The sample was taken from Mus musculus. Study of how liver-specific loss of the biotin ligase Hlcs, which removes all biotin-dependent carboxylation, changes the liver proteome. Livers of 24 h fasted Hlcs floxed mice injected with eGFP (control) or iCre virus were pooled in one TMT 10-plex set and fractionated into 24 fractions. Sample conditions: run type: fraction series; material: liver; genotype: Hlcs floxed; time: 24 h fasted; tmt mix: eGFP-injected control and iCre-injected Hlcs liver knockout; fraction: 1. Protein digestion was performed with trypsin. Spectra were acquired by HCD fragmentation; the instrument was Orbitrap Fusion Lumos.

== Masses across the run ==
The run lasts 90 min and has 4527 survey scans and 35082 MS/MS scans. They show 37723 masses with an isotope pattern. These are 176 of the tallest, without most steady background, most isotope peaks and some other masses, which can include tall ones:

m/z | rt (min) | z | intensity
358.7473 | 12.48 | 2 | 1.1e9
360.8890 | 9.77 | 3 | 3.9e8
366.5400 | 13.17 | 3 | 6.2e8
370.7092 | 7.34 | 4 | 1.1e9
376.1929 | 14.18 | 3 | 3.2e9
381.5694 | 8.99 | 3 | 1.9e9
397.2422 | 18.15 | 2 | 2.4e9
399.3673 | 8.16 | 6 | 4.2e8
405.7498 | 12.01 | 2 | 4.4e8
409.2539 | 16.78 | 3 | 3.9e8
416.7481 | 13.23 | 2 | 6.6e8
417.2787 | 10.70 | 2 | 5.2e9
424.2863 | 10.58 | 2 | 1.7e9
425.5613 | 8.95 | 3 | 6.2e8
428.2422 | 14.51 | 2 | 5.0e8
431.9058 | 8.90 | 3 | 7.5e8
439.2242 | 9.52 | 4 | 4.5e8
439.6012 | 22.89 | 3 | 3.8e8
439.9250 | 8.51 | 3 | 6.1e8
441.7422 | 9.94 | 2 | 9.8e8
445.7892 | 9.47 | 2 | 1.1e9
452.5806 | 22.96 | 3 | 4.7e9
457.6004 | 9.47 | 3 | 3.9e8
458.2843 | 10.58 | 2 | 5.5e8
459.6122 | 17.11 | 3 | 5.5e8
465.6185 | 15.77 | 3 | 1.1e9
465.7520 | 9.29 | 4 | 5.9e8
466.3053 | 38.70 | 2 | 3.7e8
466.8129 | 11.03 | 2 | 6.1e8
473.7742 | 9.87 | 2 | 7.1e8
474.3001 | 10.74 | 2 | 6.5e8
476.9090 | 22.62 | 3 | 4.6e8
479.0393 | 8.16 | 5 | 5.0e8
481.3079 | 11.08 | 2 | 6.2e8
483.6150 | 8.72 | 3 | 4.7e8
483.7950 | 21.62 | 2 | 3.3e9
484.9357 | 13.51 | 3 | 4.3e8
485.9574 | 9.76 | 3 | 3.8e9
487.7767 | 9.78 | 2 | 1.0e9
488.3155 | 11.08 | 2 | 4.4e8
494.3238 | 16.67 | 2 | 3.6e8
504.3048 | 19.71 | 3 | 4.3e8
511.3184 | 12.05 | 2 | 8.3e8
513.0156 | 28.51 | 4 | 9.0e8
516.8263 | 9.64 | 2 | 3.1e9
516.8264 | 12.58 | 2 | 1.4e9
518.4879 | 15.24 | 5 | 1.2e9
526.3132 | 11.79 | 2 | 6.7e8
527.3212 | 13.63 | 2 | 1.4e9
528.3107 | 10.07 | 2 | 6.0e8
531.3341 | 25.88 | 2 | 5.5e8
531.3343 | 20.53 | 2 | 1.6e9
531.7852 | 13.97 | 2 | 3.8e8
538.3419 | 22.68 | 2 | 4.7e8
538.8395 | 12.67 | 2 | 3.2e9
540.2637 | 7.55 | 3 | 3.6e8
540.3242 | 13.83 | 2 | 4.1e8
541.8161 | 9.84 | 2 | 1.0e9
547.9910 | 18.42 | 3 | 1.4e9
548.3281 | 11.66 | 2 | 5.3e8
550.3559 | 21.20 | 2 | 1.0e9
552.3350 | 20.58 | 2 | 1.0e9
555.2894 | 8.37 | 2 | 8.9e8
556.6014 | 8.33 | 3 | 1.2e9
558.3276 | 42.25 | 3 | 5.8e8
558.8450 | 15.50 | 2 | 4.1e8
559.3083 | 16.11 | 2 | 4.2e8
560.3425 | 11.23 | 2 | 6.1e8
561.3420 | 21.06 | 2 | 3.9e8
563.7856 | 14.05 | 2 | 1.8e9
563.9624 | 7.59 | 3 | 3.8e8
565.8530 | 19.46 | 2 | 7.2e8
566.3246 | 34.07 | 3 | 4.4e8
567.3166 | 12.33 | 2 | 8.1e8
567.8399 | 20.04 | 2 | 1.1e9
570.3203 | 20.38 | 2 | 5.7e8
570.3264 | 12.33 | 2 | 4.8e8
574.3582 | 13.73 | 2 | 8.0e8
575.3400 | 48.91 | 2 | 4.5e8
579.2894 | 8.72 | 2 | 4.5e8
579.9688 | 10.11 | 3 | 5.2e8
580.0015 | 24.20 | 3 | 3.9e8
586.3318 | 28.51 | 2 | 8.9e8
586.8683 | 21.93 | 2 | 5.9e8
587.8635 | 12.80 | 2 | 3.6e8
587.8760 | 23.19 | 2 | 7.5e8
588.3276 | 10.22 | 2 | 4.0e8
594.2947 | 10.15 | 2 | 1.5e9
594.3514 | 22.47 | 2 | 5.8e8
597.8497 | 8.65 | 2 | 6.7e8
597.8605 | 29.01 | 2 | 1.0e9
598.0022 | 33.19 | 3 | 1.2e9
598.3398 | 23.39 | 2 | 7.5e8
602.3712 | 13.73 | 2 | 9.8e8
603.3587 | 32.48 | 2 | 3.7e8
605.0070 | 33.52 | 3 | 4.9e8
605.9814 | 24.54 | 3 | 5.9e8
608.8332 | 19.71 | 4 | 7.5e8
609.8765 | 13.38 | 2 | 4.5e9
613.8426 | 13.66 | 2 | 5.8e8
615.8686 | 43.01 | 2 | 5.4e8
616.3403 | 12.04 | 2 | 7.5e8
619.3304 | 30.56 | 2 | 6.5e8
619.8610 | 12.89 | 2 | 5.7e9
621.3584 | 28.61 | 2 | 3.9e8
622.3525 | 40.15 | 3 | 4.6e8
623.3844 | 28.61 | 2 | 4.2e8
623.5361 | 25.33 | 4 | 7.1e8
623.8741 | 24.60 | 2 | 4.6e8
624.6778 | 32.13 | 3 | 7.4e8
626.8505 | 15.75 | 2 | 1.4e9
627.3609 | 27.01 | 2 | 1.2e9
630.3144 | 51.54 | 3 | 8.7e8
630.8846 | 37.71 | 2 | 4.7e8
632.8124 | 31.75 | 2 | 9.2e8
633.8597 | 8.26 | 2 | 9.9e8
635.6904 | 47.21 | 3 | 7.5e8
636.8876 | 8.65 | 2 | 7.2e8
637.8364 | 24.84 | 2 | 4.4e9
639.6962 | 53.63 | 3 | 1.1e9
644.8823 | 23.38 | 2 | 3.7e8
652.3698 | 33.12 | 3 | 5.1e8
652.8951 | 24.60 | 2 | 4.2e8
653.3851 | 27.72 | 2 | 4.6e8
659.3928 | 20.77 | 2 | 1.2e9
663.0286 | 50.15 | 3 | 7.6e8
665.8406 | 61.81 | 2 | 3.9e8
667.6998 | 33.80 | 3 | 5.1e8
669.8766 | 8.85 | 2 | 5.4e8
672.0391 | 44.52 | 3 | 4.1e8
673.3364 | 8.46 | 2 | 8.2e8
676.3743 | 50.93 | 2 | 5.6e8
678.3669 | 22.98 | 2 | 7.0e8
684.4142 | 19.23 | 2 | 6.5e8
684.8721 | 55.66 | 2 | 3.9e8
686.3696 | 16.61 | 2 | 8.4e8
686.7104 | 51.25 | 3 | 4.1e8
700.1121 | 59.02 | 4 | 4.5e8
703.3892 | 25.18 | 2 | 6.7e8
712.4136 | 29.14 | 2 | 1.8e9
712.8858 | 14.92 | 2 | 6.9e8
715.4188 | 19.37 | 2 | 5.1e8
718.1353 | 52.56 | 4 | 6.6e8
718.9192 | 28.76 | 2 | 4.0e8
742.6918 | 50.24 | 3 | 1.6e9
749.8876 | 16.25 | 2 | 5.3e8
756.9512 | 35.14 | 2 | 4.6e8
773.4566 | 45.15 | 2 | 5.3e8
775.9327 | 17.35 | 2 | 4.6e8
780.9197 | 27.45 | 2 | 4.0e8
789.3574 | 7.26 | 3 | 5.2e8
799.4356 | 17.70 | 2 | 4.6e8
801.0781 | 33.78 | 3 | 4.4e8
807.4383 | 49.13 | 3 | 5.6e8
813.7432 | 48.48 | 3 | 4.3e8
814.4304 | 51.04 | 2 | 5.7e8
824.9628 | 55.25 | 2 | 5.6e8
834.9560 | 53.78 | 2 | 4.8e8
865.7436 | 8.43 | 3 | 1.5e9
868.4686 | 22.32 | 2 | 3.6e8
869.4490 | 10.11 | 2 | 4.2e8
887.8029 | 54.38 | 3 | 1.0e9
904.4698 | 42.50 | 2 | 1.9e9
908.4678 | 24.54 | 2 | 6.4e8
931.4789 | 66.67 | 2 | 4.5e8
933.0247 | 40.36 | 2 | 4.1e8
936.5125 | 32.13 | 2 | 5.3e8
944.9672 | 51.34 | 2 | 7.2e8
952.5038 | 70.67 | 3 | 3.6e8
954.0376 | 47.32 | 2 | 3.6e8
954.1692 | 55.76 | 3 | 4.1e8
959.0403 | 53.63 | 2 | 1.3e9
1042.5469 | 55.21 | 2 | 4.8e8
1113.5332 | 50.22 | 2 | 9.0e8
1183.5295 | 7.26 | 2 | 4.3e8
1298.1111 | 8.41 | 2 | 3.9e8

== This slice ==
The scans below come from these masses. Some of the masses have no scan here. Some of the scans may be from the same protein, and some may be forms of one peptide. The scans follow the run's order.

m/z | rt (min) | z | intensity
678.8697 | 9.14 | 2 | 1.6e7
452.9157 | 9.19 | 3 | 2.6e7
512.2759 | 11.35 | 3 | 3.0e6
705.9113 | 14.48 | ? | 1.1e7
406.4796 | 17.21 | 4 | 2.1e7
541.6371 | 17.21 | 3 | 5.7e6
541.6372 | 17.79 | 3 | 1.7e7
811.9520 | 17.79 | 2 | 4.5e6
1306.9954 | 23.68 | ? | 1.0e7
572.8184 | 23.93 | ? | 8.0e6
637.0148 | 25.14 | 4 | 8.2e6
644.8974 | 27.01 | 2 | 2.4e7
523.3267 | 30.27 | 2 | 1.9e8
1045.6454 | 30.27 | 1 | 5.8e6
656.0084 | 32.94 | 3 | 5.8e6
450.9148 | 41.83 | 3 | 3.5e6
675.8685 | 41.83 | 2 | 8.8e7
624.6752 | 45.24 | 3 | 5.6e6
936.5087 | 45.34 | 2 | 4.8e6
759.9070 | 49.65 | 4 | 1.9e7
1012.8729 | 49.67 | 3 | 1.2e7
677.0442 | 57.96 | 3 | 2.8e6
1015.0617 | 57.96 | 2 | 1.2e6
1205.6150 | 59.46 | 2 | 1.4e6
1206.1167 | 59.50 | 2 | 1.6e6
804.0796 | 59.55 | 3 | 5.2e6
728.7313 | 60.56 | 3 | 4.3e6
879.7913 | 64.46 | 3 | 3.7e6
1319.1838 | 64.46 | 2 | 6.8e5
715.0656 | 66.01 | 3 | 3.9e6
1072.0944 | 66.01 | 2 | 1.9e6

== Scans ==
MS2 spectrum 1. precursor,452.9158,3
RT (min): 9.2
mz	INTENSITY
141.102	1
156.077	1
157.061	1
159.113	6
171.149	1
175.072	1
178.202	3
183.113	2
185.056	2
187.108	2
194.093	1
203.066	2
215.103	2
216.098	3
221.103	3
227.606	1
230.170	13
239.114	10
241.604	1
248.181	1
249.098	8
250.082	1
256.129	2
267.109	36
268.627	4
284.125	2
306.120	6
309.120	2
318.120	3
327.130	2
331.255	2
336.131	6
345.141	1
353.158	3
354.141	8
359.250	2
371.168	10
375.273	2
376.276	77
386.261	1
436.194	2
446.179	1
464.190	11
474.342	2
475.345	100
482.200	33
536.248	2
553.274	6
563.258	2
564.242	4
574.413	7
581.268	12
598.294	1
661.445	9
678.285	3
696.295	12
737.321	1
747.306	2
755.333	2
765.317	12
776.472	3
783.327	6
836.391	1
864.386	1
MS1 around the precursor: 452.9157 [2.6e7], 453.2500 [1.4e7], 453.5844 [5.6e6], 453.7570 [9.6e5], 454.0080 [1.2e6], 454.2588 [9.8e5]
Suggested sequence: HESQVDSVVK[TMT6plex] (prob. 0.99)
What each peak is: 376.276 [y1+], 475.345 [y2+], 574.413 [y3+], 661.445 [y4+], 776.472 [y5+], 267.109 [b2+], 354.141 [b3+], 482.200 [b4+], 241.604 [b4++], 581.268 [b5+], 696.295 [b6+], 783.327 [b7+], 359.250 [y1-NH3+], 249.098 [b2-H2O+], 336.131 [b3-H2O+], 464.190 [b4-H2O+], 563.258 [b5-H2O+], 564.242 [b5-NH3+], 678.285 [b6-H2O+], 765.317 [b7-H2O+], 864.386 [b8-H2O+], 239.114 [a2+], 553.274 [a5+], 755.333 [a7+], 159.113 [int(SV-CO)], 175.072 [int(DS-CO)], 185.056 [int(DS-H2O)], 187.108 [int(SV)], 203.066 [int(DS)], 215.103 [int(VD)], 216.098 [int(SQ)], 327.130 [int(ESQ-H2O)], 345.141 [int(ESQ)], 230.170 [whole tag]

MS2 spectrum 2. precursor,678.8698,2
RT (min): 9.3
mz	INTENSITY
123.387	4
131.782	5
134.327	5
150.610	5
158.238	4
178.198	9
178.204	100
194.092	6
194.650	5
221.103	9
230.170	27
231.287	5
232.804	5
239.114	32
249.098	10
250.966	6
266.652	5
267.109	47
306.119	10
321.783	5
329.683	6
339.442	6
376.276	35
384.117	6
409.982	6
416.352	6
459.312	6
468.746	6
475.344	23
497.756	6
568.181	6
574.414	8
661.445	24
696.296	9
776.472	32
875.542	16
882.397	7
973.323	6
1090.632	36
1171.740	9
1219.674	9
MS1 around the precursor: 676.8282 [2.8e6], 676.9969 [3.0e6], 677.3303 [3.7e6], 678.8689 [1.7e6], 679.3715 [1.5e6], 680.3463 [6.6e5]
The same neutral mass as scan 1, at another charge and at about the same time. Shared peaks include scan 1's b2+, b6+, y1+, y2+, y3+, y4+ and y5+.
Suggested sequence: HESQVDSVVK[TMT6plex] (prob. 0.99)
What each peak is: 376.276 [y1+], 475.344 [y2+], 574.414 [y3+], 661.445 [y4+], 776.472 [y5+], 875.542 [y6+], 1090.632 [y8+], 1219.674 [y9+], 267.109 [b2+], 696.296 [b6+], 882.397 [b8+], 249.098 [b2-H2O+], 239.114 [a2+], 230.170 [whole tag]

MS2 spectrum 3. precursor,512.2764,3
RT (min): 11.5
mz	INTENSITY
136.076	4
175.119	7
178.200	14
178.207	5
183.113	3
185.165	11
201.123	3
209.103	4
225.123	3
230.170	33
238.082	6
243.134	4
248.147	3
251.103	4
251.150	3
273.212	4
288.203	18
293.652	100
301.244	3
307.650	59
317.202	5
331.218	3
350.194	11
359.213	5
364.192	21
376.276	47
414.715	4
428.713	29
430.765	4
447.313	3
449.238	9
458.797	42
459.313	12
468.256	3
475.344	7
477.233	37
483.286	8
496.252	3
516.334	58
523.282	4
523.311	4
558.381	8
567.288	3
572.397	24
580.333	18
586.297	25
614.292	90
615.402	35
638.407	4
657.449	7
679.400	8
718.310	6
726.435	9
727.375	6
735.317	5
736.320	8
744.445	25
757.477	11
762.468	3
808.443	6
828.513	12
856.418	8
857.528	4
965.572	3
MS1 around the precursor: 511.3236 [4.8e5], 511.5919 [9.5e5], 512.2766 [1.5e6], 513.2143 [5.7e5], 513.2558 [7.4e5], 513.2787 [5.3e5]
Suggested sequence: [TMT6plex]-SC[Carbamidomethyl]HLEVGM[Oxidation]K[TMT6plex] (prob. 0.99)
What each peak is: 376.276 [y1+], 523.311 [y2+], 580.333 [y3+], 679.400 [y4+], 808.443 [y5+], 317.202 [b1+], 477.233 [b2+], 614.292 [b3+], 307.650 [b3++], 727.375 [b4+], 364.192 [b4++], 856.418 [b5+], 428.713 [b5++], 459.313 [y2-CH4SO+], 516.334 [y3-CH4SO+], 615.402 [y4-CH4SO+], 744.445 [y5-CH4SO+], 857.528 [y6-CH4SO+], 449.238 [a2+], 586.297 [a3+], 230.170 [whole tag]

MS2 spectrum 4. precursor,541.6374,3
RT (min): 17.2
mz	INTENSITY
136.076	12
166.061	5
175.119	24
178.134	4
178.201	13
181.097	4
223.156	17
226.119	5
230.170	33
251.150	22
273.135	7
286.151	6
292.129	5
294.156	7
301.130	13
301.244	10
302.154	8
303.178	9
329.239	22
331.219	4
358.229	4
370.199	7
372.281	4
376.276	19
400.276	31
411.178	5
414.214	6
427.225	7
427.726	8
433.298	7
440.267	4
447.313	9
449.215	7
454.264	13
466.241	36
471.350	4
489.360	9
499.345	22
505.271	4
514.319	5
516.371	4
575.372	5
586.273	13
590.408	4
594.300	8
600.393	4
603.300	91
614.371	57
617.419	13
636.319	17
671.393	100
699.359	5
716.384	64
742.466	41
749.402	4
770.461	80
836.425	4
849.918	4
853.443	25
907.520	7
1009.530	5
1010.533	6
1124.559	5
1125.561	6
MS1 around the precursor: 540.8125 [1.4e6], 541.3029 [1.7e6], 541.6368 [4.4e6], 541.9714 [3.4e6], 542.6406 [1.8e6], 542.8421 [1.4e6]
Suggested sequence: [TMT6plex]-VAVN[Deamidated]GVHLHYQR (prob. 0.99)
What each peak is: 175.119 [y1+], 303.178 [y2+], 466.241 [y3+], 603.300 [y4+], 302.154 [y4++], 716.384 [y5+], 853.443 [y6+], 427.225 [y6++], 1009.530 [y8+], 505.271 [y8++], 1124.559 [y9+], 329.239 [b1+], 400.276 [b2+], 499.345 [b3+], 614.371 [b4+], 671.393 [b5+], 770.461 [b6+], 907.520 [b7+], 454.264 [b7++], 286.151 [y2-NH3+], 449.215 [y3-NH3+], 586.273 [y4-NH3+], 699.359 [y5-NH3+], 301.244 [a1+], 372.281 [a2+], 471.350 [a3+], 742.466 [a6+], 223.156 [int(HL-CO)], 251.150 [int(HL)], 273.135 [int(HY-CO)], 292.129 [int(YQ)], 294.156 [int(GVH)], 301.130 [int(HY)], 414.214 [int(LHY)], 136.076 [imm(Y)], 230.170 [whole tag], 1010.533 [y8+ isotope], 1125.561 [y9+ isotope]

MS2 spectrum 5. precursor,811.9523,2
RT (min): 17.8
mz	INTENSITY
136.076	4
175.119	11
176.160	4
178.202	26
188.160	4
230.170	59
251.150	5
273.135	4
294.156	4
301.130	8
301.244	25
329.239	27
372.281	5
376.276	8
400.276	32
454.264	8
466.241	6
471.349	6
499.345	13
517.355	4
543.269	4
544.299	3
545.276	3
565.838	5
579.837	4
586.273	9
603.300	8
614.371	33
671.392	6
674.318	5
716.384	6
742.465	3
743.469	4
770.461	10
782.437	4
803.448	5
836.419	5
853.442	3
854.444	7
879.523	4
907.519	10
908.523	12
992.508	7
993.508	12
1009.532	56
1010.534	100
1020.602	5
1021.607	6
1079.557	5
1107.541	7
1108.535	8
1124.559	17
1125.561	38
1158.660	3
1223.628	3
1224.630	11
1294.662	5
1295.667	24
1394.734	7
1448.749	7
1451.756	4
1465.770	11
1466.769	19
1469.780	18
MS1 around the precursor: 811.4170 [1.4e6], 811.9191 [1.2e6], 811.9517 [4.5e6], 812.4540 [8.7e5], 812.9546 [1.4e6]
Same neutral mass as scan 4, at another charge. Shared peaks include scan 4's b7++, y1+, y3+, y4+, y5+, y6+, y8+ and y9+.
Suggested sequence: [TMT6plex]-VAVN[Deamidated]GVHLHYQR (prob. 0.99)
What each peak is: 175.119 [y1+], 466.241 [y3+], 603.300 [y4+], 716.384 [y5+], 853.442 [y6+], 1009.532 [y8+], 1124.559 [y9+], 1223.628 [y10+], 1294.662 [y11+], 329.239 [b1+], 400.276 [b2+], 499.345 [b3+], 614.371 [b4+], 671.392 [b5+], 770.461 [b6+], 907.519 [b7+], 454.264 [b7++], 1020.602 [b8+], 586.273 [y4-NH3+], 836.419 [y6-NH3+], 992.508 [y8-NH3+], 1107.541 [y9-NH3+], 301.244 [a1+], 372.281 [a2+], 471.349 [a3+], 742.465 [a6+], 879.523 [a7+], 251.150 [int(HL)], 273.135 [int(HY-CO)], 294.156 [int(GVH)], 301.130 [int(HY)], 136.076 [imm(Y)], 230.170 [whole tag], 908.523 [b7+ isotope], 1108.535 [y9-NH3+ isotope]

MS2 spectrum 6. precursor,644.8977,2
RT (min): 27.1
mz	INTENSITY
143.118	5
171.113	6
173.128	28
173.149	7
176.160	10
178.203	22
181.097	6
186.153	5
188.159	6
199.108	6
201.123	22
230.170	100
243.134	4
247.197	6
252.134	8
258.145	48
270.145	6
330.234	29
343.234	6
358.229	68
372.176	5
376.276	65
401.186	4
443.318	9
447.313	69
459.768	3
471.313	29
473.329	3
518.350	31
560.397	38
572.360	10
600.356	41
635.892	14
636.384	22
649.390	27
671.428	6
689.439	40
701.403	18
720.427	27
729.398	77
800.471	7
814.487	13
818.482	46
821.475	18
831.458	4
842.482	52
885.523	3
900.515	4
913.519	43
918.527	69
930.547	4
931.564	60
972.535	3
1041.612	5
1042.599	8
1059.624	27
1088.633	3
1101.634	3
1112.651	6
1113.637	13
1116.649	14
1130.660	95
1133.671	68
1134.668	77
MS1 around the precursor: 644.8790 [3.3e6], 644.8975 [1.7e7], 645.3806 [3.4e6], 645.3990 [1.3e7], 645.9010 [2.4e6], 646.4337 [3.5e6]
Suggested sequence: [TMT6plex]-QLEELAK[TMT6plex] (prob. 0.99)
What each peak is: 376.276 [y1+], 447.313 [y2+], 560.397 [y3+], 689.439 [y4+], 818.482 [y5+], 931.564 [y6+], 358.229 [b1+], 471.313 [b2+], 600.356 [b3+], 729.398 [b4+], 842.482 [b5+], 913.519 [b6+], 671.428 [y4-H2O+], 800.471 [y5-H2O+], 330.234 [a1+], 443.318 [a2+], 572.360 [a3+], 701.403 [a4+], 814.487 [a5+], 885.523 [a6+], 635.892 [p-H2O++], 636.384 [p-NH3++], 243.134 [int(LE)], 372.176 [int(LEE)], 230.170 [whole tag]

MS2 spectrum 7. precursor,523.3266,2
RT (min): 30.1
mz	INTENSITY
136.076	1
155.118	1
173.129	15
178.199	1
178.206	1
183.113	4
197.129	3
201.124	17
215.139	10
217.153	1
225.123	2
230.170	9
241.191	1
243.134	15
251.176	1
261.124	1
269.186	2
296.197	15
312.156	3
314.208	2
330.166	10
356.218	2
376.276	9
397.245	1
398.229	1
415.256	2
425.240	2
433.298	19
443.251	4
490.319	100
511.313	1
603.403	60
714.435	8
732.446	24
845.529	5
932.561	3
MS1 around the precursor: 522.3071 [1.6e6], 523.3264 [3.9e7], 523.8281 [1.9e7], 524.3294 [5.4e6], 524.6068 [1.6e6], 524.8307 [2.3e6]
Suggested sequence: LSLELGGK[TMT6plex] (prob. 0.99)
What each peak is: 376.276 [y1+], 433.298 [y2+], 490.319 [y3+], 603.403 [y4+], 732.446 [y5+], 845.529 [y6+], 932.561 [y7+], 201.124 [b2+], 314.208 [b3+], 443.251 [b4+], 714.435 [y5-H2O+], 183.113 [b2-H2O+], 296.197 [b3-H2O+], 425.240 [b4-H2O+], 173.129 [a2+], 415.256 [a4+], 215.139 [int(LE-CO)], 225.123 [int(LE-H2O)], 243.134 [int(LE)], 312.156 [int(SLE-H2O)], 330.166 [int(SLE)], 356.218 [int(LEL)], 230.170 [whole tag]

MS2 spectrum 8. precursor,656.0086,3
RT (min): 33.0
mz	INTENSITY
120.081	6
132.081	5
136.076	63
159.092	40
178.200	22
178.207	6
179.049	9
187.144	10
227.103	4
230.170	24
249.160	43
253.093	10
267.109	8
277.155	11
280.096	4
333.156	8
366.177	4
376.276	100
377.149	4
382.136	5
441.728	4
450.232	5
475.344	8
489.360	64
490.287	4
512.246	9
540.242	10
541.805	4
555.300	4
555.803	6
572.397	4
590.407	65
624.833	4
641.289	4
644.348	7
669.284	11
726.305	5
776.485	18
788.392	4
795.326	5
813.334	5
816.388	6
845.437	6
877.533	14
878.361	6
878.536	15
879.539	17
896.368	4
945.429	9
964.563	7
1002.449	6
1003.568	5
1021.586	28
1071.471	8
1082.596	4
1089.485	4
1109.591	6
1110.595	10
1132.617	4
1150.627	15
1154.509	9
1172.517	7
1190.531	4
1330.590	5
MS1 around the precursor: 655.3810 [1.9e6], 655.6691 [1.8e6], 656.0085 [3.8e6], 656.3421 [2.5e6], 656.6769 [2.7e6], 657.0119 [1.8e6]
Suggested sequence: LYSSIDHEGSTWTIK[TMT6plex] (prob. 0.99)
What each peak is: 376.276 [y1+], 489.360 [y2+], 590.407 [y3+], 776.485 [y4+], 877.533 [y5+], 964.563 [y6+], 1021.586 [y7+], 1150.627 [y8+], 644.348 [y9++], 845.437 [y13++], 277.155 [b2+], 816.388 [b7+], 945.429 [b8+], 1002.449 [b9+], 1089.485 [b10+], 1190.531 [b11+], 572.397 [y3-H2O+], 1003.568 [y7-H2O+], 1132.617 [y8-H2O+], 1071.471 [b10-H2O+], 1172.517 [b11-H2O+], 249.160 [a2+], 788.392 [a7+], 253.093 [int(DH)], 267.109 [int(HE)], 366.177 [int(IDH)], 382.136 [int(DHE)], 136.076 [imm(Y)], 159.092 [imm(W)], 230.170 [whole tag], 878.536 [y5+ isotope], 879.539 [y5+ 2nd isotope]

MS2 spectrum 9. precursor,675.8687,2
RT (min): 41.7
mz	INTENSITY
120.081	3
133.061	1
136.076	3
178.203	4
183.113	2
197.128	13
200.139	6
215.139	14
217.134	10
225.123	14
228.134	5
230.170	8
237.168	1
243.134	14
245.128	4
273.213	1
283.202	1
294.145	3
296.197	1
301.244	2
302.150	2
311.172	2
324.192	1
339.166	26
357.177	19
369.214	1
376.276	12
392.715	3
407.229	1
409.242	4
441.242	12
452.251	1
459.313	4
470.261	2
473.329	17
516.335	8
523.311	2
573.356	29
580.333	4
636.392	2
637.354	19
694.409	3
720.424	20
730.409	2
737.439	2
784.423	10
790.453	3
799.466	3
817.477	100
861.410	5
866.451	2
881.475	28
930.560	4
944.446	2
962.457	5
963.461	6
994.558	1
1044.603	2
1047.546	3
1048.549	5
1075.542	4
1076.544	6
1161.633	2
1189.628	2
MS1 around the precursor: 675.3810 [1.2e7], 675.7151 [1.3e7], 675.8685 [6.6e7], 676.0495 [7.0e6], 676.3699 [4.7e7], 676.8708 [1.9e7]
Suggested sequence: ELNLPFGGM[Oxidation]K[TMT6plex] (prob. 0.99)
What each peak is: 376.276 [y1+], 523.311 [y2+], 580.333 [y3+], 637.354 [y4+], 784.423 [y5+], 392.715 [y5++], 881.475 [y6+], 441.242 [y6++], 994.558 [y7+], 243.134 [b2+], 357.177 [b3+], 470.261 [b4+], 459.313 [y2-CH4SO+], 516.335 [y3-CH4SO+], 573.356 [y4-CH4SO+], 720.424 [y5-CH4SO+], 817.477 [y6-CH4SO+], 409.242 [y6-CH4SO++], 930.560 [y7-CH4SO+], 1044.603 [y8-CH4SO+], 225.123 [b2-H2O+], 339.166 [b3-H2O+], 452.251 [b4-H2O+], 215.139 [a2+], 302.150 [int(PFG)], 120.081 [imm(F)], 230.170 [whole tag]

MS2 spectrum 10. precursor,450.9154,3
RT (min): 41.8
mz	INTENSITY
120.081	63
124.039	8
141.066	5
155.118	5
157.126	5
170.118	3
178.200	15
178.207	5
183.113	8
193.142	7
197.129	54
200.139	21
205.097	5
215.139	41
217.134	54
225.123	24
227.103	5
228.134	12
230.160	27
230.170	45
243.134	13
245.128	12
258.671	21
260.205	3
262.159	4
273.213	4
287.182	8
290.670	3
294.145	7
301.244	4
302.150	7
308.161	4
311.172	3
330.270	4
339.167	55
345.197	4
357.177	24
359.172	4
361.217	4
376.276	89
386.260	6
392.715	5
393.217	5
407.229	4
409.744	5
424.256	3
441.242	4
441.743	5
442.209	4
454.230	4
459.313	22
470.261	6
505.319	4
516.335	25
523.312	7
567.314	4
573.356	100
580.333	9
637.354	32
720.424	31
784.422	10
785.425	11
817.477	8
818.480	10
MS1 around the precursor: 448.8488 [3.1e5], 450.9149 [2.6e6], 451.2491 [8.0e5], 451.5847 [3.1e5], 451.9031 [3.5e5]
Same neutral mass as scan 9, in a different charge state and at about the same time. The peaks in common include scan 9's b4+, y1+, y2+, y3+, y4+, y5+, y5++ and y6++.
Suggested sequence: ELNLPFGGM[Oxidation]K[TMT6plex] (prob. 0.99)
What each peak is: 376.276 [y1+], 523.312 [y2+], 262.159 [y2++], 580.333 [y3+], 290.670 [y3++], 637.354 [y4+], 784.422 [y5+], 392.715 [y5++], 441.242 [y6++], 243.134 [b2+], 357.177 [b3+], 470.261 [b4+], 567.314 [b5+], 459.313 [y2-CH4SO+], 230.160 [y2-CH4SO++], 516.335 [y3-CH4SO+], 258.671 [y3-CH4SO++], 573.356 [y4-CH4SO+], 720.424 [y5-CH4SO+], 817.477 [y6-CH4SO+], 225.123 [b2-H2O+], 339.167 [b3-H2O+], 215.139 [a2+], 302.150 [int(PFG)], 359.172 [int(PFGG)], 120.081 [imm(F)], 230.170 [whole tag]

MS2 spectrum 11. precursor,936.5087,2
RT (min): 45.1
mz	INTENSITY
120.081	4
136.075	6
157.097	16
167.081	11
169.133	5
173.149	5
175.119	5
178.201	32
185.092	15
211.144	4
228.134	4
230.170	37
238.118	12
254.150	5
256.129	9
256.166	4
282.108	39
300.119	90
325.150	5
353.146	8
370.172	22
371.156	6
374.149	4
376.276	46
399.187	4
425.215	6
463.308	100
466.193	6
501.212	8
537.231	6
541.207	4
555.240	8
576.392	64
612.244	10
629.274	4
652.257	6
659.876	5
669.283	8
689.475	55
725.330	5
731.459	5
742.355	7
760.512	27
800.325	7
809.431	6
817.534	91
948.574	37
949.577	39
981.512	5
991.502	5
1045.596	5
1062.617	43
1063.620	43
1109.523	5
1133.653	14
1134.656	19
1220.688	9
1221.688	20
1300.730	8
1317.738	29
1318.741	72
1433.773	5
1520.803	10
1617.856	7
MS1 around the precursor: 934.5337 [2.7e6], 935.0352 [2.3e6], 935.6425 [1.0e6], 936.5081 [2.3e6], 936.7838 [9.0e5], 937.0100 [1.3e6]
Suggested sequence: VGVPSDPSANMGALISK[TMT6plex] (prob. 0.99)
What each peak is: 376.276 [y1+], 463.308 [y2+], 576.392 [y3+], 689.475 [y4+], 760.512 [y5+], 817.534 [y6+], 948.574 [y7+], 1062.617 [y8+], 1133.653 [y9+], 1220.688 [y10+], 1317.738 [y11+], 157.097 [b2+], 256.166 [b3+], 1045.596 [y8-NH3+], 167.081 [int(PS-H2O)], 185.092 [int(PS)], 238.118 [int(PSA-H2O)], 254.150 [int(GVP)], 256.129 [int(PSA)], 282.108 [int(PSD-H2O)], 300.119 [int(PSD)], 370.172 [int(PSAN)], 371.156 [int(DPSA)], 374.149 [int(ANMG)], 399.187 [int(VPSD)], 501.212 [int(PSANM)], 555.240 [int(PSDPSA)], 230.170 [whole tag], 949.577 [y7+ isotope], 1063.620 [y8+ isotope], 1134.656 [y9+ isotope]

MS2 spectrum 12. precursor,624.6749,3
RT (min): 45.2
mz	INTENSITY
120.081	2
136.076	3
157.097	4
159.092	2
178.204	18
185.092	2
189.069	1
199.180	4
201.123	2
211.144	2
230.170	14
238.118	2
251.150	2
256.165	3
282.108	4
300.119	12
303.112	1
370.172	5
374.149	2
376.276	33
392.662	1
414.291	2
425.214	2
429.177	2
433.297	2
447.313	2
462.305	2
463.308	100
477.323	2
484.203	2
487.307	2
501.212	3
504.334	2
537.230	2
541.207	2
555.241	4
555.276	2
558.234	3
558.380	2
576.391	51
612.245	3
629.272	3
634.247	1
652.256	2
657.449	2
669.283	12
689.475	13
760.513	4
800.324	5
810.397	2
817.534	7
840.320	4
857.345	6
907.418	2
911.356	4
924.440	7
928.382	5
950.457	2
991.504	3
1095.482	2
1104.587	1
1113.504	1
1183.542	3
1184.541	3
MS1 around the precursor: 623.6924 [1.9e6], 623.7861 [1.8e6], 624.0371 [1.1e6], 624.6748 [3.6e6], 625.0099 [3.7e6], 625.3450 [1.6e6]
The same neutral mass as scan 11, in a different charge state and at about the same time. The peaks in common include scan 11's b2+, b3+, y1+, y2+, y3+, y4+, y5+ and y6+.
Suggested sequence: VGVPSDPSANMGALISK[TMT6plex] (prob. 0.99)
What each peak is: 376.276 [y1+], 463.308 [y2+], 576.391 [y3+], 689.475 [y4+], 760.513 [y5+], 817.534 [y6+], 157.097 [b2+], 256.165 [b3+], 555.276 [b6+], 810.397 [b9+], 924.440 [b10+], 1183.542 [b13+], 558.380 [y3-H2O+], 907.418 [b10-NH3+], 1095.482 [b12-NH3+], 185.092 [int(PS)], 189.069 [int(MG)], 201.123 [int(IS)], 282.108 [int(PSD-H2O)], 300.119 [int(PSD)], 303.112 [int(NMG)], 370.172 [int(PSAN)], 374.149 [int(ANMG)], 484.203 [int(PSDPS)], 501.212 [int(PSANM)], 555.241 [int(PSDPSA)], 558.234 [int(PSANMG)], 230.170 [whole tag], 1184.541 [b13+ isotope]

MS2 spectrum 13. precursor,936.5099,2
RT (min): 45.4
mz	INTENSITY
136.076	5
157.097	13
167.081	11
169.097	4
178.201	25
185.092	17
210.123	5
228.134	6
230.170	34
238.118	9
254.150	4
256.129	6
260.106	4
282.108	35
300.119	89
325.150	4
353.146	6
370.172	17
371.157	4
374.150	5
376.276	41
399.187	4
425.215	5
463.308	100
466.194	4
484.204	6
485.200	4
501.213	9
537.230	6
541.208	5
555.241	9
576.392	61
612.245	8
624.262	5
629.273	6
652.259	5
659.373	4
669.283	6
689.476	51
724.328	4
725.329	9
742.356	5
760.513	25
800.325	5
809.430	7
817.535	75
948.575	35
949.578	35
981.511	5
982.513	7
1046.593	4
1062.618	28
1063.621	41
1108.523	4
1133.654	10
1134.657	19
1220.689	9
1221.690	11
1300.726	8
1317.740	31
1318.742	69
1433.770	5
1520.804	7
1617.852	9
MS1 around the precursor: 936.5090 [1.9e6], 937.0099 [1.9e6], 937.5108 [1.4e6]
Same neutral mass as scan 12, at another charge and at about the same time. The peaks in common include that scan's b2+, y1+, y2+, y3+, y4+, y5+ and y6+.
Suggested sequence: VGVPSDPSANMGALISK[TMT6plex] (prob. 0.99)
What each peak is: 376.276 [y1+], 463.308 [y2+], 576.392 [y3+], 689.476 [y4+], 760.513 [y5+], 817.535 [y6+], 948.575 [y7+], 1062.618 [y8+], 1133.654 [y9+], 1220.689 [y10+], 1317.740 [y11+], 659.373 [y11++], 157.097 [b2+], 167.081 [int(PS-H2O)], 185.092 [int(PS)], 238.118 [int(PSA-H2O)], 254.150 [int(GVP)], 256.129 [int(PSA)], 260.106 [int(MGA)], 282.108 [int(PSD-H2O)], 300.119 [int(PSD)], 370.172 [int(PSAN)], 371.157 [int(DPSA)], 374.150 [int(ANMG)], 399.187 [int(VPSD)], 484.204 [int(PSDPS)], 501.213 [int(PSANM)], 555.241 [int(PSDPSA)], 230.170 [whole tag], 949.578 [y7+ isotope], 1221.690 [y10+ isotope]

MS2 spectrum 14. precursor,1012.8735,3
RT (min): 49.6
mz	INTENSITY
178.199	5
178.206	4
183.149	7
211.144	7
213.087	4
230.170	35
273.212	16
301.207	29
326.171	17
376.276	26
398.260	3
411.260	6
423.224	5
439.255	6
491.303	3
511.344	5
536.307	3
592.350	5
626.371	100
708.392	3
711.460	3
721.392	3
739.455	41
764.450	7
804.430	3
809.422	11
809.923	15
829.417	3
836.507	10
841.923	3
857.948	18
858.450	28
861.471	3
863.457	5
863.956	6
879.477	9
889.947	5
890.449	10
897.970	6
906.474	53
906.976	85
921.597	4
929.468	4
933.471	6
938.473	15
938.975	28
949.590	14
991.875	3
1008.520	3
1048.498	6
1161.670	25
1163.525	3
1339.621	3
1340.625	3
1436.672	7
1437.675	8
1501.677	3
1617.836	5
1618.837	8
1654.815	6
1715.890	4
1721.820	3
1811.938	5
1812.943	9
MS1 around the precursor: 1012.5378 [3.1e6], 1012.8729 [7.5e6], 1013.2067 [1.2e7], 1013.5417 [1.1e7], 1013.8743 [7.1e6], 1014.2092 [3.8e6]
Suggested sequence: [TMT6plex]-APLDIPIPDPPPK[TMT6plex]DDEM[Oxidation]ETDK[TMT6plex] (prob. 0.99)
What each peak is: 376.276 [y1+], 491.303 [y2+], 592.350 [y3+], 721.392 [y4+], 889.947 [y11++], 938.473 [y12++], 301.207 [b1+], 398.260 [b2+], 511.344 [b3+], 626.371 [b4+], 739.455 [b5+], 836.507 [b6+], 949.590 [b7+], 1161.670 [b9+], 804.430 [y5-CH4SO+], 933.471 [y6-CH4SO+], 1048.498 [y7-CH4SO+], 1163.525 [y8-CH4SO+], 1617.836 [y10-CH4SO+], 857.948 [y11-CH4SO++], 1811.938 [y12-CH4SO+], 906.474 [y12-CH4SO++], 929.468 [y12-H2O++], 273.212 [a1+], 711.460 [a5+], 921.597 [a7+], 326.171 [int(PLD)], 423.224 [int(PIPD)], 439.255 [int(PLDI)], 536.307 [int(PLDIP)], 764.450 [int(PPPK[TMT6plex]D)], 879.477 [int(PPPK[TMT6plex]DD)], 230.170 [whole tag], 858.450 [y11-CH4SO++ isotope], 890.449 [y11++ isotope], 906.976 [y12-CH4SO++ isotope], 938.975 [y12++ isotope], 1618.837 [y10-CH4SO+ isotope], 1812.943 [y12-CH4SO+ isotope]

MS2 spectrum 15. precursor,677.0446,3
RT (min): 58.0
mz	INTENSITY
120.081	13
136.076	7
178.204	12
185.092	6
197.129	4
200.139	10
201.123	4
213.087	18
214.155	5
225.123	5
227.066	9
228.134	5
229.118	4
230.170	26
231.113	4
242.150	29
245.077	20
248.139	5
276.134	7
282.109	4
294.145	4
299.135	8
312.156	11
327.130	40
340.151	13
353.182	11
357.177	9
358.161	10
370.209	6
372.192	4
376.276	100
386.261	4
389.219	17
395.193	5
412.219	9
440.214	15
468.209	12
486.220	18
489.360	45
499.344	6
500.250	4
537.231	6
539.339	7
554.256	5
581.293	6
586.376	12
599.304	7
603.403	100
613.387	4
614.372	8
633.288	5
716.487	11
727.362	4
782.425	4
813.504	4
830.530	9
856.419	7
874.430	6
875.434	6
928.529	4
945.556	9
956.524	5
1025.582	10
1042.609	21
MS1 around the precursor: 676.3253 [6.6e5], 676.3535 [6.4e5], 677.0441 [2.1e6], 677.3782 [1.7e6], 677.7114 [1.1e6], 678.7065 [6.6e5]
Suggested sequence: EDIQIQFLPDNINIK[TMT6plex] (prob. 0.99)
What each peak is: 376.276 [y1+], 489.360 [y2+], 603.403 [y3+], 716.487 [y4+], 830.530 [y5+], 945.556 [y6+], 1042.609 [y7+], 245.077 [b2+], 358.161 [b3+], 486.220 [b4+], 599.304 [b5+], 727.362 [b6+], 874.430 [b7+], 586.376 [y3-NH3+], 813.504 [y5-NH3+], 928.529 [y6-NH3+], 1025.582 [y7-NH3+], 227.066 [b2-H2O+], 340.151 [b3-H2O+], 468.209 [b4-H2O+], 581.293 [b5-H2O+], 856.419 [b7-H2O+], 185.092 [int(PD-CO)], 200.139 [int(NI-CO)], 201.123 [int(DI-CO)], 213.087 [int(PD)], 214.155 [int(IQ-CO)], 228.134 [int(NI)], 229.118 [int(DI)], 242.150 [int(IQ)], 248.139 [int(QF-CO)], 276.134 [int(QF)], 327.130 [int(PDN)], 357.177 [int(DIQ)], 370.209 [int(QIQ)], 389.219 [int(IQF)], 440.214 [int(LPDN)], 554.256 [int(PDNIN)], 120.081 [imm(F)], 230.170 [whole tag], 875.434 [b7+ isotope]

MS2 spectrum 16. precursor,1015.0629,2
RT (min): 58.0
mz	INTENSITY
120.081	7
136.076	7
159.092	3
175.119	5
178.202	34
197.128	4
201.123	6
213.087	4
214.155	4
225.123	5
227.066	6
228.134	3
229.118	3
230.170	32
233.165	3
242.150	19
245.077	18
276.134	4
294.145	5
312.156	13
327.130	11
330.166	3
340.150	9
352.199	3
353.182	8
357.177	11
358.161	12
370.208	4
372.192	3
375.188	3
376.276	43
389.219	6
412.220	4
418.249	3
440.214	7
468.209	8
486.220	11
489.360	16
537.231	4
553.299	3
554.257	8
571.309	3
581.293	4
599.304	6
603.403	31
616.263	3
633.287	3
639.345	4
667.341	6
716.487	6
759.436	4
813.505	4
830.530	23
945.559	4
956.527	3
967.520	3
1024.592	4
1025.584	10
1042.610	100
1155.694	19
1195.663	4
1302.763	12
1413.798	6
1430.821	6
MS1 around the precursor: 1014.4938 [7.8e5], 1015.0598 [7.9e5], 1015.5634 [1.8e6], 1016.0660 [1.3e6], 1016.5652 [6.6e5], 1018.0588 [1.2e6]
The same neutral mass as scan 15, at another charge and at about the same time. Recurring here: that scan's b5+, y1+, y2+, y3+, y4+, y5+, y6+ and y7+.
Suggested sequence: EDIQIQFLPDNINIK[TMT6plex] (prob. 0.99)
What each peak is: 376.276 [y1+], 489.360 [y2+], 603.403 [y3+], 716.487 [y4+], 830.530 [y5+], 945.559 [y6+], 1042.610 [y7+], 1155.694 [y8+], 1302.763 [y9+], 1430.821 [y10+], 245.077 [b2+], 358.161 [b3+], 486.220 [b4+], 599.304 [b5+], 813.505 [y5-NH3+], 1024.592 [y7-H2O+], 1025.584 [y7-NH3+], 1413.798 [y10-NH3+], 227.066 [b2-H2O+], 340.150 [b3-H2O+], 468.209 [b4-H2O+], 581.293 [b5-H2O+], 330.166 [a3+], 571.309 [a5+], 201.123 [int(DI-CO)], 213.087 [int(PD)], 214.155 [int(IQ-CO)], 228.134 [int(NI)], 229.118 [int(DI)], 242.150 [int(IQ)], 276.134 [int(QF)], 327.130 [int(PDN)], 357.177 [int(DIQ)], 370.208 [int(QIQ)], 389.219 [int(IQF)], 440.214 [int(LPDN)], 554.257 [int(PDNIN)], 667.341 [int(PDNINI)], 120.081 [imm(F)], 230.170 [whole tag]

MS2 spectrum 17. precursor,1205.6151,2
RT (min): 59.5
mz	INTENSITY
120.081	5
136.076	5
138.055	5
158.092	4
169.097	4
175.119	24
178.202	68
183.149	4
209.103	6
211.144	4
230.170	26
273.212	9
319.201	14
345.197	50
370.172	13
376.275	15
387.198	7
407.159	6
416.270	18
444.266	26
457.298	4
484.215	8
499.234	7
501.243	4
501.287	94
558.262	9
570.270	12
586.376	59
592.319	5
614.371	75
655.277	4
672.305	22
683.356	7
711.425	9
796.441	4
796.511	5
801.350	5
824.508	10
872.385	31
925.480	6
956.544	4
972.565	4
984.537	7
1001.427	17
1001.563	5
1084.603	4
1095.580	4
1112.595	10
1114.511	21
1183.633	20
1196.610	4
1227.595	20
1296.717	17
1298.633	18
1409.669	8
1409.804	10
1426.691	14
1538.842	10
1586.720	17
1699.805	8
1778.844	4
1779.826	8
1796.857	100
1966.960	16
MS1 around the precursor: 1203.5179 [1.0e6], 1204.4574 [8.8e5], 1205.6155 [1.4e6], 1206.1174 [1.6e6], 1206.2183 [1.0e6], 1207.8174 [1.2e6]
Suggested sequence: [TMT6plex]-DVGLPLC[Carbamidomethyl]QALLEAENGNPDR (prob. 0.99)
What each peak is: 175.119 [y1+], 387.198 [y3+], 501.243 [y4+], 558.262 [y5+], 672.305 [y6+], 801.350 [y7+], 872.385 [y8+], 1001.427 [y9+], 1114.511 [y10+], 1227.595 [y11+], 1298.633 [y12+], 1426.691 [y13+], 1586.720 [y14+], 1699.805 [y15+], 1796.857 [y16+], 1966.960 [y18+], 345.197 [b1+], 444.266 [b2+], 501.287 [b3+], 614.371 [b4+], 711.425 [b5+], 824.508 [b6+], 984.537 [b7+], 1112.595 [b8+], 1183.633 [b9+], 1296.717 [b10+], 1409.804 [b11+], 1538.842 [b12+], 158.092 [y1-NH3+], 370.172 [y3-NH3+], 484.215 [y4-NH3+], 655.277 [y6-NH3+], 1409.669 [y13-NH3+], 1778.844 [y16-H2O+], 1779.826 [y16-NH3+], 416.270 [a2+], 586.376 [a4+], 796.511 [a6+], 956.544 [a7+], 1084.603 [a8+], 1196.610 [p-H2O++], 183.149 [int(LP-CO)], 211.144 [int(LP)], 499.234 [int(PLC[Carbamidomethyl]Q)], 570.270 [int(PLC[Carbamidomethyl]QA)], 683.356 [int(PLC[Carbamidomethyl]QAL)], 230.170 [whole tag]

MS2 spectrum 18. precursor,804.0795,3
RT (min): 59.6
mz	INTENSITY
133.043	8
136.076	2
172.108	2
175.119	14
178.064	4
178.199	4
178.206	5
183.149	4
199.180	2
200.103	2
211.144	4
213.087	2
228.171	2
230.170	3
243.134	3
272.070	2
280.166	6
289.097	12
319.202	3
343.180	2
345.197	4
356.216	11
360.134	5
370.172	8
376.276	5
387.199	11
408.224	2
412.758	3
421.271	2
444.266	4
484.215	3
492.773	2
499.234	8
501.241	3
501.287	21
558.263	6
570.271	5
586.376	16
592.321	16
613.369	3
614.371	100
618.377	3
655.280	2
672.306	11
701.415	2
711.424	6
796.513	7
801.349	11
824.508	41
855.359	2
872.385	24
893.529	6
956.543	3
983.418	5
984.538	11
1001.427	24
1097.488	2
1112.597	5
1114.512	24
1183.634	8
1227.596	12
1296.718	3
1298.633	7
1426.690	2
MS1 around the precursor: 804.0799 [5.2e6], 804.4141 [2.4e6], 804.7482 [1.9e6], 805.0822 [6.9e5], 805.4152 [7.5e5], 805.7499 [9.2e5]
The same neutral mass as scan 17, at another charge and at about the same time. Shared peaks include that scan's y6+, y7+, y8+, y9+, y10+, y11+, y12+ and y13+.
Suggested sequence: [TMT6plex]-DVGLPLC[Carbamidomethyl]QALLEAENGNPDR (prob. 0.99)
What each peak is: 175.119 [y1+], 387.199 [y3+], 501.241 [y4+], 558.263 [y5+], 672.306 [y6+], 801.349 [y7+], 872.385 [y8+], 1001.427 [y9+], 1114.512 [y10+], 1227.596 [y11+], 1298.633 [y12+], 1426.690 [y13+], 345.197 [b1+], 444.266 [b2+], 501.287 [b3+], 614.371 [b4+], 711.424 [b5+], 824.508 [b6+], 984.538 [b7+], 1112.597 [b8+], 1183.634 [b9+], 1296.718 [b10+], 370.172 [y3-NH3+], 484.215 [y4-NH3+], 655.280 [y6-NH3+], 855.359 [y8-NH3+], 983.418 [y9-H2O+], 1097.488 [y10-NH3+], 586.376 [a4+], 796.513 [a6+], 956.543 [a7+], 172.108 [int(QA-CO)], 183.149 [int(LP-CO)], 200.103 [int(QA)], 211.144 [int(LP)], 213.087 [int(PD)], 243.134 [int(LE)], 289.097 [int(C[Carbamidomethyl]Q)], 356.216 [int(LLE)], 360.134 [int(C[Carbamidomethyl]QA)], 499.234 [int(PLC[Carbamidomethyl]Q)], 570.271 [int(PLC[Carbamidomethyl]QA)], 133.043 [imm(C(cam))], 230.170 [whole tag]

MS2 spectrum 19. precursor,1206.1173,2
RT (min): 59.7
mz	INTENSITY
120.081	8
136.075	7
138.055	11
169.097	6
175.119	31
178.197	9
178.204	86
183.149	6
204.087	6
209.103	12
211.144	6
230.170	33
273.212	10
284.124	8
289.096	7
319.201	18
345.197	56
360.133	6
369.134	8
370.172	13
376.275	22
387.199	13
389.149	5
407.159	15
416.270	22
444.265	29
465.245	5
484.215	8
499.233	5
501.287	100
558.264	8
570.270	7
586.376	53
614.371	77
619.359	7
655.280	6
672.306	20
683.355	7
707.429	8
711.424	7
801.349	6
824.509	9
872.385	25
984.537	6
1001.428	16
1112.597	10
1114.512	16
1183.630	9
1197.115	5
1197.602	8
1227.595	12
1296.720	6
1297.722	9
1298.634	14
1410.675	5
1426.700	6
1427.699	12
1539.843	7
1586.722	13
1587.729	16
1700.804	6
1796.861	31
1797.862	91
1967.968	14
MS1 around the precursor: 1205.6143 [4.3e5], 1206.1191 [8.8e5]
Suggested sequence: [TMT6plex]-DVGLPLC[Carbamidomethyl]QALLEAENGNPDR with an M+1 precursor (prob. 0.99)
What each peak is: 175.119 [y1+], 387.199 [y3+], 558.264 [y5+], 672.306 [y6+], 801.349 [y7+], 872.385 [y8+], 1001.428 [y9+], 1114.512 [y10+], 1227.595 [y11+], 1298.634 [y12+], 1426.700 [y13+], 1586.722 [y14+], 1796.861 [y16+], 345.197 [b1+], 444.265 [b2+], 501.287 [b3+], 614.371 [b4+], 711.424 [b5+], 824.509 [b6+], 984.537 [b7+], 1112.597 [b8+], 1183.630 [b9+], 1296.720 [b10+], 370.172 [y3-NH3+], 484.215 [y4-NH3+], 655.280 [y6-NH3+], 416.270 [a2+], 586.376 [a4+], 183.149 [int(LP-CO)], 211.144 [int(LP)], 289.096 [int(C[Carbamidomethyl]Q)], 360.133 [int(C[Carbamidomethyl]QA)], 499.233 [int(PLC[Carbamidomethyl]Q)], 570.270 [int(PLC[Carbamidomethyl]QA)], 683.355 [int(PLC[Carbamidomethyl]QAL)], 230.170 [whole tag], 1297.722 [b10+ isotope], 1427.699 [y13+ isotope], 1587.729 [y14+ isotope], 1797.862 [y16+ isotope]

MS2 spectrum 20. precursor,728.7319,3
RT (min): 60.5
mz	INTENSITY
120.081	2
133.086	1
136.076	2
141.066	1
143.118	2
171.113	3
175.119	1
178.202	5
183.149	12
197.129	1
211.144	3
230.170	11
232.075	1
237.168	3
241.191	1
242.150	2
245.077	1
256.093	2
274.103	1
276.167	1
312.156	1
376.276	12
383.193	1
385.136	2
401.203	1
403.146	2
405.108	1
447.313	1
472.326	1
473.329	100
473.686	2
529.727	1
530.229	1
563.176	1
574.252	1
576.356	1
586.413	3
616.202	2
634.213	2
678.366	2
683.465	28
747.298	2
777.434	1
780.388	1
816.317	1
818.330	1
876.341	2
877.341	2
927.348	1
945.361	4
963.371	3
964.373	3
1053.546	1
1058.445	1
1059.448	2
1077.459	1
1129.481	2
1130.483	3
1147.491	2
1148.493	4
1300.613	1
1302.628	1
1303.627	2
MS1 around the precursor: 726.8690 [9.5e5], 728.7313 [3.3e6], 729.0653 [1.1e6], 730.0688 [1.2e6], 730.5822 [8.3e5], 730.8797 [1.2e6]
Suggested sequence: GTDEC[Carbamidomethyl]AIESIAVAAIPIPK[TMT6plex] (prob. 0.99)
What each peak is: 376.276 [y1+], 473.329 [y2+], 237.168 [y2++], 586.413 [y3+], 683.465 [y4+], 274.103 [b3+], 403.146 [b4+], 563.176 [b5+], 634.213 [b6+], 747.298 [b7+], 876.341 [b8+], 963.371 [b9+], 1147.491 [b11+], 141.066 [b2-H2O+], 256.093 [b3-H2O+], 385.136 [b4-H2O+], 616.202 [b6-H2O+], 945.361 [b9-H2O+], 1058.445 [b10-H2O+], 1129.481 [b11-H2O+], 143.118 [int(AV-CO)], 171.113 [int(AV)], 183.149 [int(IP-CO)], 211.144 [int(IP)], 232.075 [int(C[Carbamidomethyl]A)], 242.150 [int(AVA)], 245.077 [int(DE)], 401.203 [int(AIES)], 405.108 [int(DEC[Carbamidomethyl])], 230.170 [whole tag], 877.341 [b8+ isotope], 964.373 [b9+ isotope], 1130.483 [b11-H2O+ isotope]

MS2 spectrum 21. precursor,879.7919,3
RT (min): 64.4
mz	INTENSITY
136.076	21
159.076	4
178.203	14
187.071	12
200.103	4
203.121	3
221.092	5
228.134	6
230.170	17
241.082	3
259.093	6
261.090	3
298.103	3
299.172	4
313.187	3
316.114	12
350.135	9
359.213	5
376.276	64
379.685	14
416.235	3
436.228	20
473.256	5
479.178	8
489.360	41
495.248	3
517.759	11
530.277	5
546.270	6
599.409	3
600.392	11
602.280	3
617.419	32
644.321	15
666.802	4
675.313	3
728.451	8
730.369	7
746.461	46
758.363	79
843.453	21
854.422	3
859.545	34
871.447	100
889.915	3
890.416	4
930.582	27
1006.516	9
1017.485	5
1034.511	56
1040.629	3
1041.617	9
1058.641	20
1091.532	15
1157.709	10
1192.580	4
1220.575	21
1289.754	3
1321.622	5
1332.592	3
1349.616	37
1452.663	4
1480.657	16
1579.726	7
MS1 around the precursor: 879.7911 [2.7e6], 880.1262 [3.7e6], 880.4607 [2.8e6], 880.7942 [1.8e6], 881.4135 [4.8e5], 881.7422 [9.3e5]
Suggested sequence: [TMT6plex]-EGGGNNLYGEEMVQALEQLK[TMT6plex] (prob. 0.99)
What each peak is: 376.276 [y1+], 489.360 [y2+], 617.419 [y3+], 746.461 [y4+], 859.545 [y5+], 930.582 [y6+], 1058.641 [y7+], 1157.709 [y8+], 359.213 [b1+], 416.235 [b2+], 473.256 [b3+], 530.277 [b4+], 644.321 [b5+], 758.363 [b6+], 871.447 [b7+], 1034.511 [b8+], 1091.532 [b9+], 1220.575 [b10+], 1349.616 [b11+], 1480.657 [b12+], 1579.726 [b13+], 599.409 [y3-H2O+], 600.392 [y3-NH3+], 728.451 [y4-H2O+], 1040.629 [y7-H2O+], 1041.617 [y7-NH3+], 854.422 [b7-NH3+], 1017.485 [b8-NH3+], 1332.592 [b11-NH3+], 730.369 [a6+], 843.453 [a7+], 1006.516 [a8+], 1192.580 [a10+], 1321.622 [a11+], 1452.663 [a12+], 159.076 [int(GE-CO)], 187.071 [int(GE)], 200.103 [int(QA)], 221.092 [int(YG)], 228.134 [int(NL)], 241.082 [int(EE-H2O)], 259.093 [int(EE)], 261.090 [int(EM)], 298.103 [int(GEE-H2O)], 299.172 [int(VQA)], 313.187 [int(QAL)], 316.114 [int(GEE)], 350.135 [int(YGE)], 479.178 [int(YGEE)], 136.076 [imm(Y)], 230.170 [whole tag]

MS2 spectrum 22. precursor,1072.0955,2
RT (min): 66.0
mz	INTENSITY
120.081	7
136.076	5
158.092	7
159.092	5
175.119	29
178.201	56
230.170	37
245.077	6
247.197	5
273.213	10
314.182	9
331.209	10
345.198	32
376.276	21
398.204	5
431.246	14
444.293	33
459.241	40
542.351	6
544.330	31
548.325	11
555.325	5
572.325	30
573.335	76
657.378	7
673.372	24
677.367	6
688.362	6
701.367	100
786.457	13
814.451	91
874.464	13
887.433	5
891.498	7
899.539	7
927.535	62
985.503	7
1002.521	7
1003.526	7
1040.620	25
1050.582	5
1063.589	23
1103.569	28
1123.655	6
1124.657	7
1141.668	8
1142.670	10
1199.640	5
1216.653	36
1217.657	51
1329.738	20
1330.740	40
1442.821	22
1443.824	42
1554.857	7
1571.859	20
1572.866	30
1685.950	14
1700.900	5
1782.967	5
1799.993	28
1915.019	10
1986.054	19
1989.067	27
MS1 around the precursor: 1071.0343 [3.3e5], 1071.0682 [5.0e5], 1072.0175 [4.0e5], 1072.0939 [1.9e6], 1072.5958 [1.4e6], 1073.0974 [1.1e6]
Suggested sequence: [TMT6plex]-DNLELILTQSVDEIGVR (prob. 0.99)
What each peak is: 175.119 [y1+], 331.209 [y3+], 444.293 [y4+], 573.335 [y5+], 688.362 [y6+], 874.464 [y8+], 1002.521 [y9+], 1103.569 [y10+], 1216.653 [y11+], 1329.738 [y12+], 1442.821 [y13+], 1571.859 [y14+], 345.198 [b1+], 459.241 [b2+], 572.325 [b3+], 701.367 [b4+], 814.451 [b5+], 927.535 [b6+], 1040.620 [b7+], 1141.668 [b8+], 158.092 [y1-NH3+], 314.182 [y3-NH3+], 555.325 [y5-H2O+], 985.503 [y9-NH3+], 1123.655 [b8-H2O+], 431.246 [a2+], 544.330 [a3+], 673.372 [a4+], 786.457 [a5+], 899.539 [a6+], 1063.589 [p-NH3++], 245.077 [int(DE)], 230.170 [whole tag], 1003.526 [y9+ isotope], 1124.657 [b8-H2O+ isotope], 1142.670 [b8+ isotope], 1217.657 [y11+ isotope], 1572.866 [y14+ isotope]

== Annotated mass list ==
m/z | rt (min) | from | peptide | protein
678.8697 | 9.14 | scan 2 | HESQVDSVVK[TMT6plex] | Reep5
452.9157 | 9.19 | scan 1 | HESQVDSVVK[TMT6plex] | Reep5
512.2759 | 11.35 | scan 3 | [TMT6plex]-SC[Carbamidomethyl]HLEVGM[Oxidation]K[TMT6plex] | Mrpl9
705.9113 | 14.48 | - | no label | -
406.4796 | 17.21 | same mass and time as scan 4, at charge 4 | [TMT6plex]-VAVN[Deamidated]GVHLHYQR | Bphl
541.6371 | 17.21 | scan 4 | [TMT6plex]-VAVN[Deamidated]GVHLHYQR | Bphl
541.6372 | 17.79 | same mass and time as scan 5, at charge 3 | [TMT6plex]-VAVN[Deamidated]GVHLHYQR | Bphl
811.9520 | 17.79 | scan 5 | [TMT6plex]-VAVN[Deamidated]GVHLHYQR | Bphl
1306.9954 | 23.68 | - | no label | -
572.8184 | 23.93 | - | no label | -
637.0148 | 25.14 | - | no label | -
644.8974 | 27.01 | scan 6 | [TMT6plex]-QLEELAK[TMT6plex] | Gss
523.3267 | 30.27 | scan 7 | LSLELGGK[TMT6plex] | Aldh8a1
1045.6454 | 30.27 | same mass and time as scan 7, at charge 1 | LSLELGGK[TMT6plex] | Aldh8a1
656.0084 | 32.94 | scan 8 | LYSSIDHEGSTWTIK[TMT6plex] | Nudcd1
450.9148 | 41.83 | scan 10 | ELNLPFGGM[Oxidation]K[TMT6plex] | Aldh8a1
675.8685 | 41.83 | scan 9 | ELNLPFGGM[Oxidation]K[TMT6plex] | Aldh8a1
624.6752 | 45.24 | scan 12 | VGVPSDPSANMGALISK[TMT6plex] | Aldh8a1
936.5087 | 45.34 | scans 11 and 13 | VGVPSDPSANMGALISK[TMT6plex] | Aldh8a1
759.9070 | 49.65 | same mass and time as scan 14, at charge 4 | [TMT6plex]-APLDIPIPDPPPK[TMT6plex]DDEM[Oxidation]ETDK[TMT6plex] | Psme2
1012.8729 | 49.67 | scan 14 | [TMT6plex]-APLDIPIPDPPPK[TMT6plex]DDEM[Oxidation]ETDK[TMT6plex] | Psme2
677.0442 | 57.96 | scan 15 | EDIQIQFLPDNINIK[TMT6plex] | Nudcd1
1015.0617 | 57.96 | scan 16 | EDIQIQFLPDNINIK[TMT6plex] | Nudcd1
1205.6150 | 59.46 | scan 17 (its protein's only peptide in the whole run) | [TMT6plex]-DVGLPLC[Carbamidomethyl]QALLEAENGNPDR | Ttc38 (rests on one peptide)
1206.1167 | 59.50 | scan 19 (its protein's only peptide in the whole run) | [TMT6plex]-DVGLPLC[Carbamidomethyl]QALLEAENGNPDR with an M+1 precursor | Ttc38 (rests on one peptide)
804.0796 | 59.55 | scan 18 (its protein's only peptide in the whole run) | [TMT6plex]-DVGLPLC[Carbamidomethyl]QALLEAENGNPDR | Ttc38 (rests on one peptide)
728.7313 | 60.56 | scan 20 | GTDEC[Carbamidomethyl]AIESIAVAAIPIPK[TMT6plex] | Ctsc
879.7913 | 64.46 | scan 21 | [TMT6plex]-EGGGNNLYGEEMVQALEQLK[TMT6plex] | Gss
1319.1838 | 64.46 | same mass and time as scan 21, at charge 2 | [TMT6plex]-EGGGNNLYGEEMVQALEQLK[TMT6plex] | Gss
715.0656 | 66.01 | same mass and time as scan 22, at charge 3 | [TMT6plex]-DNLELILTQSVDEIGVR | Mrpl9
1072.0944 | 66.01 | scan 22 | [TMT6plex]-DNLELILTQSVDEIGVR | Mrpl9

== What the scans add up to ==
- Scans 3 and 22: 2 peptides of Large ribosomal subunit protein bL9m (Mrpl9, Q99N94). These scans cover residues 89-105 and 166-174 of its 265 residues.
- Scans 6 and 21: 2 peptides of Glutathione synthetase (Gss, P51855). These scans cover residues 14-20 and 368-387 of its 474 residues.
- Scans 7, 9, 10, 11, 12 and 13: 3 peptides of 2-aminomuconic semialdehyde dehydrogenase (Aldh8a1, Q8BH00). These scans cover residues 250-257, 316-332 and 452-461 of its 487 residues.
- Scans 8, 15 and 16: 2 peptides of NudC domain-containing protein 1 (Nudcd1, Q6PIP5). These scans cover residues 299-313 and 324-338 of its 582 residues.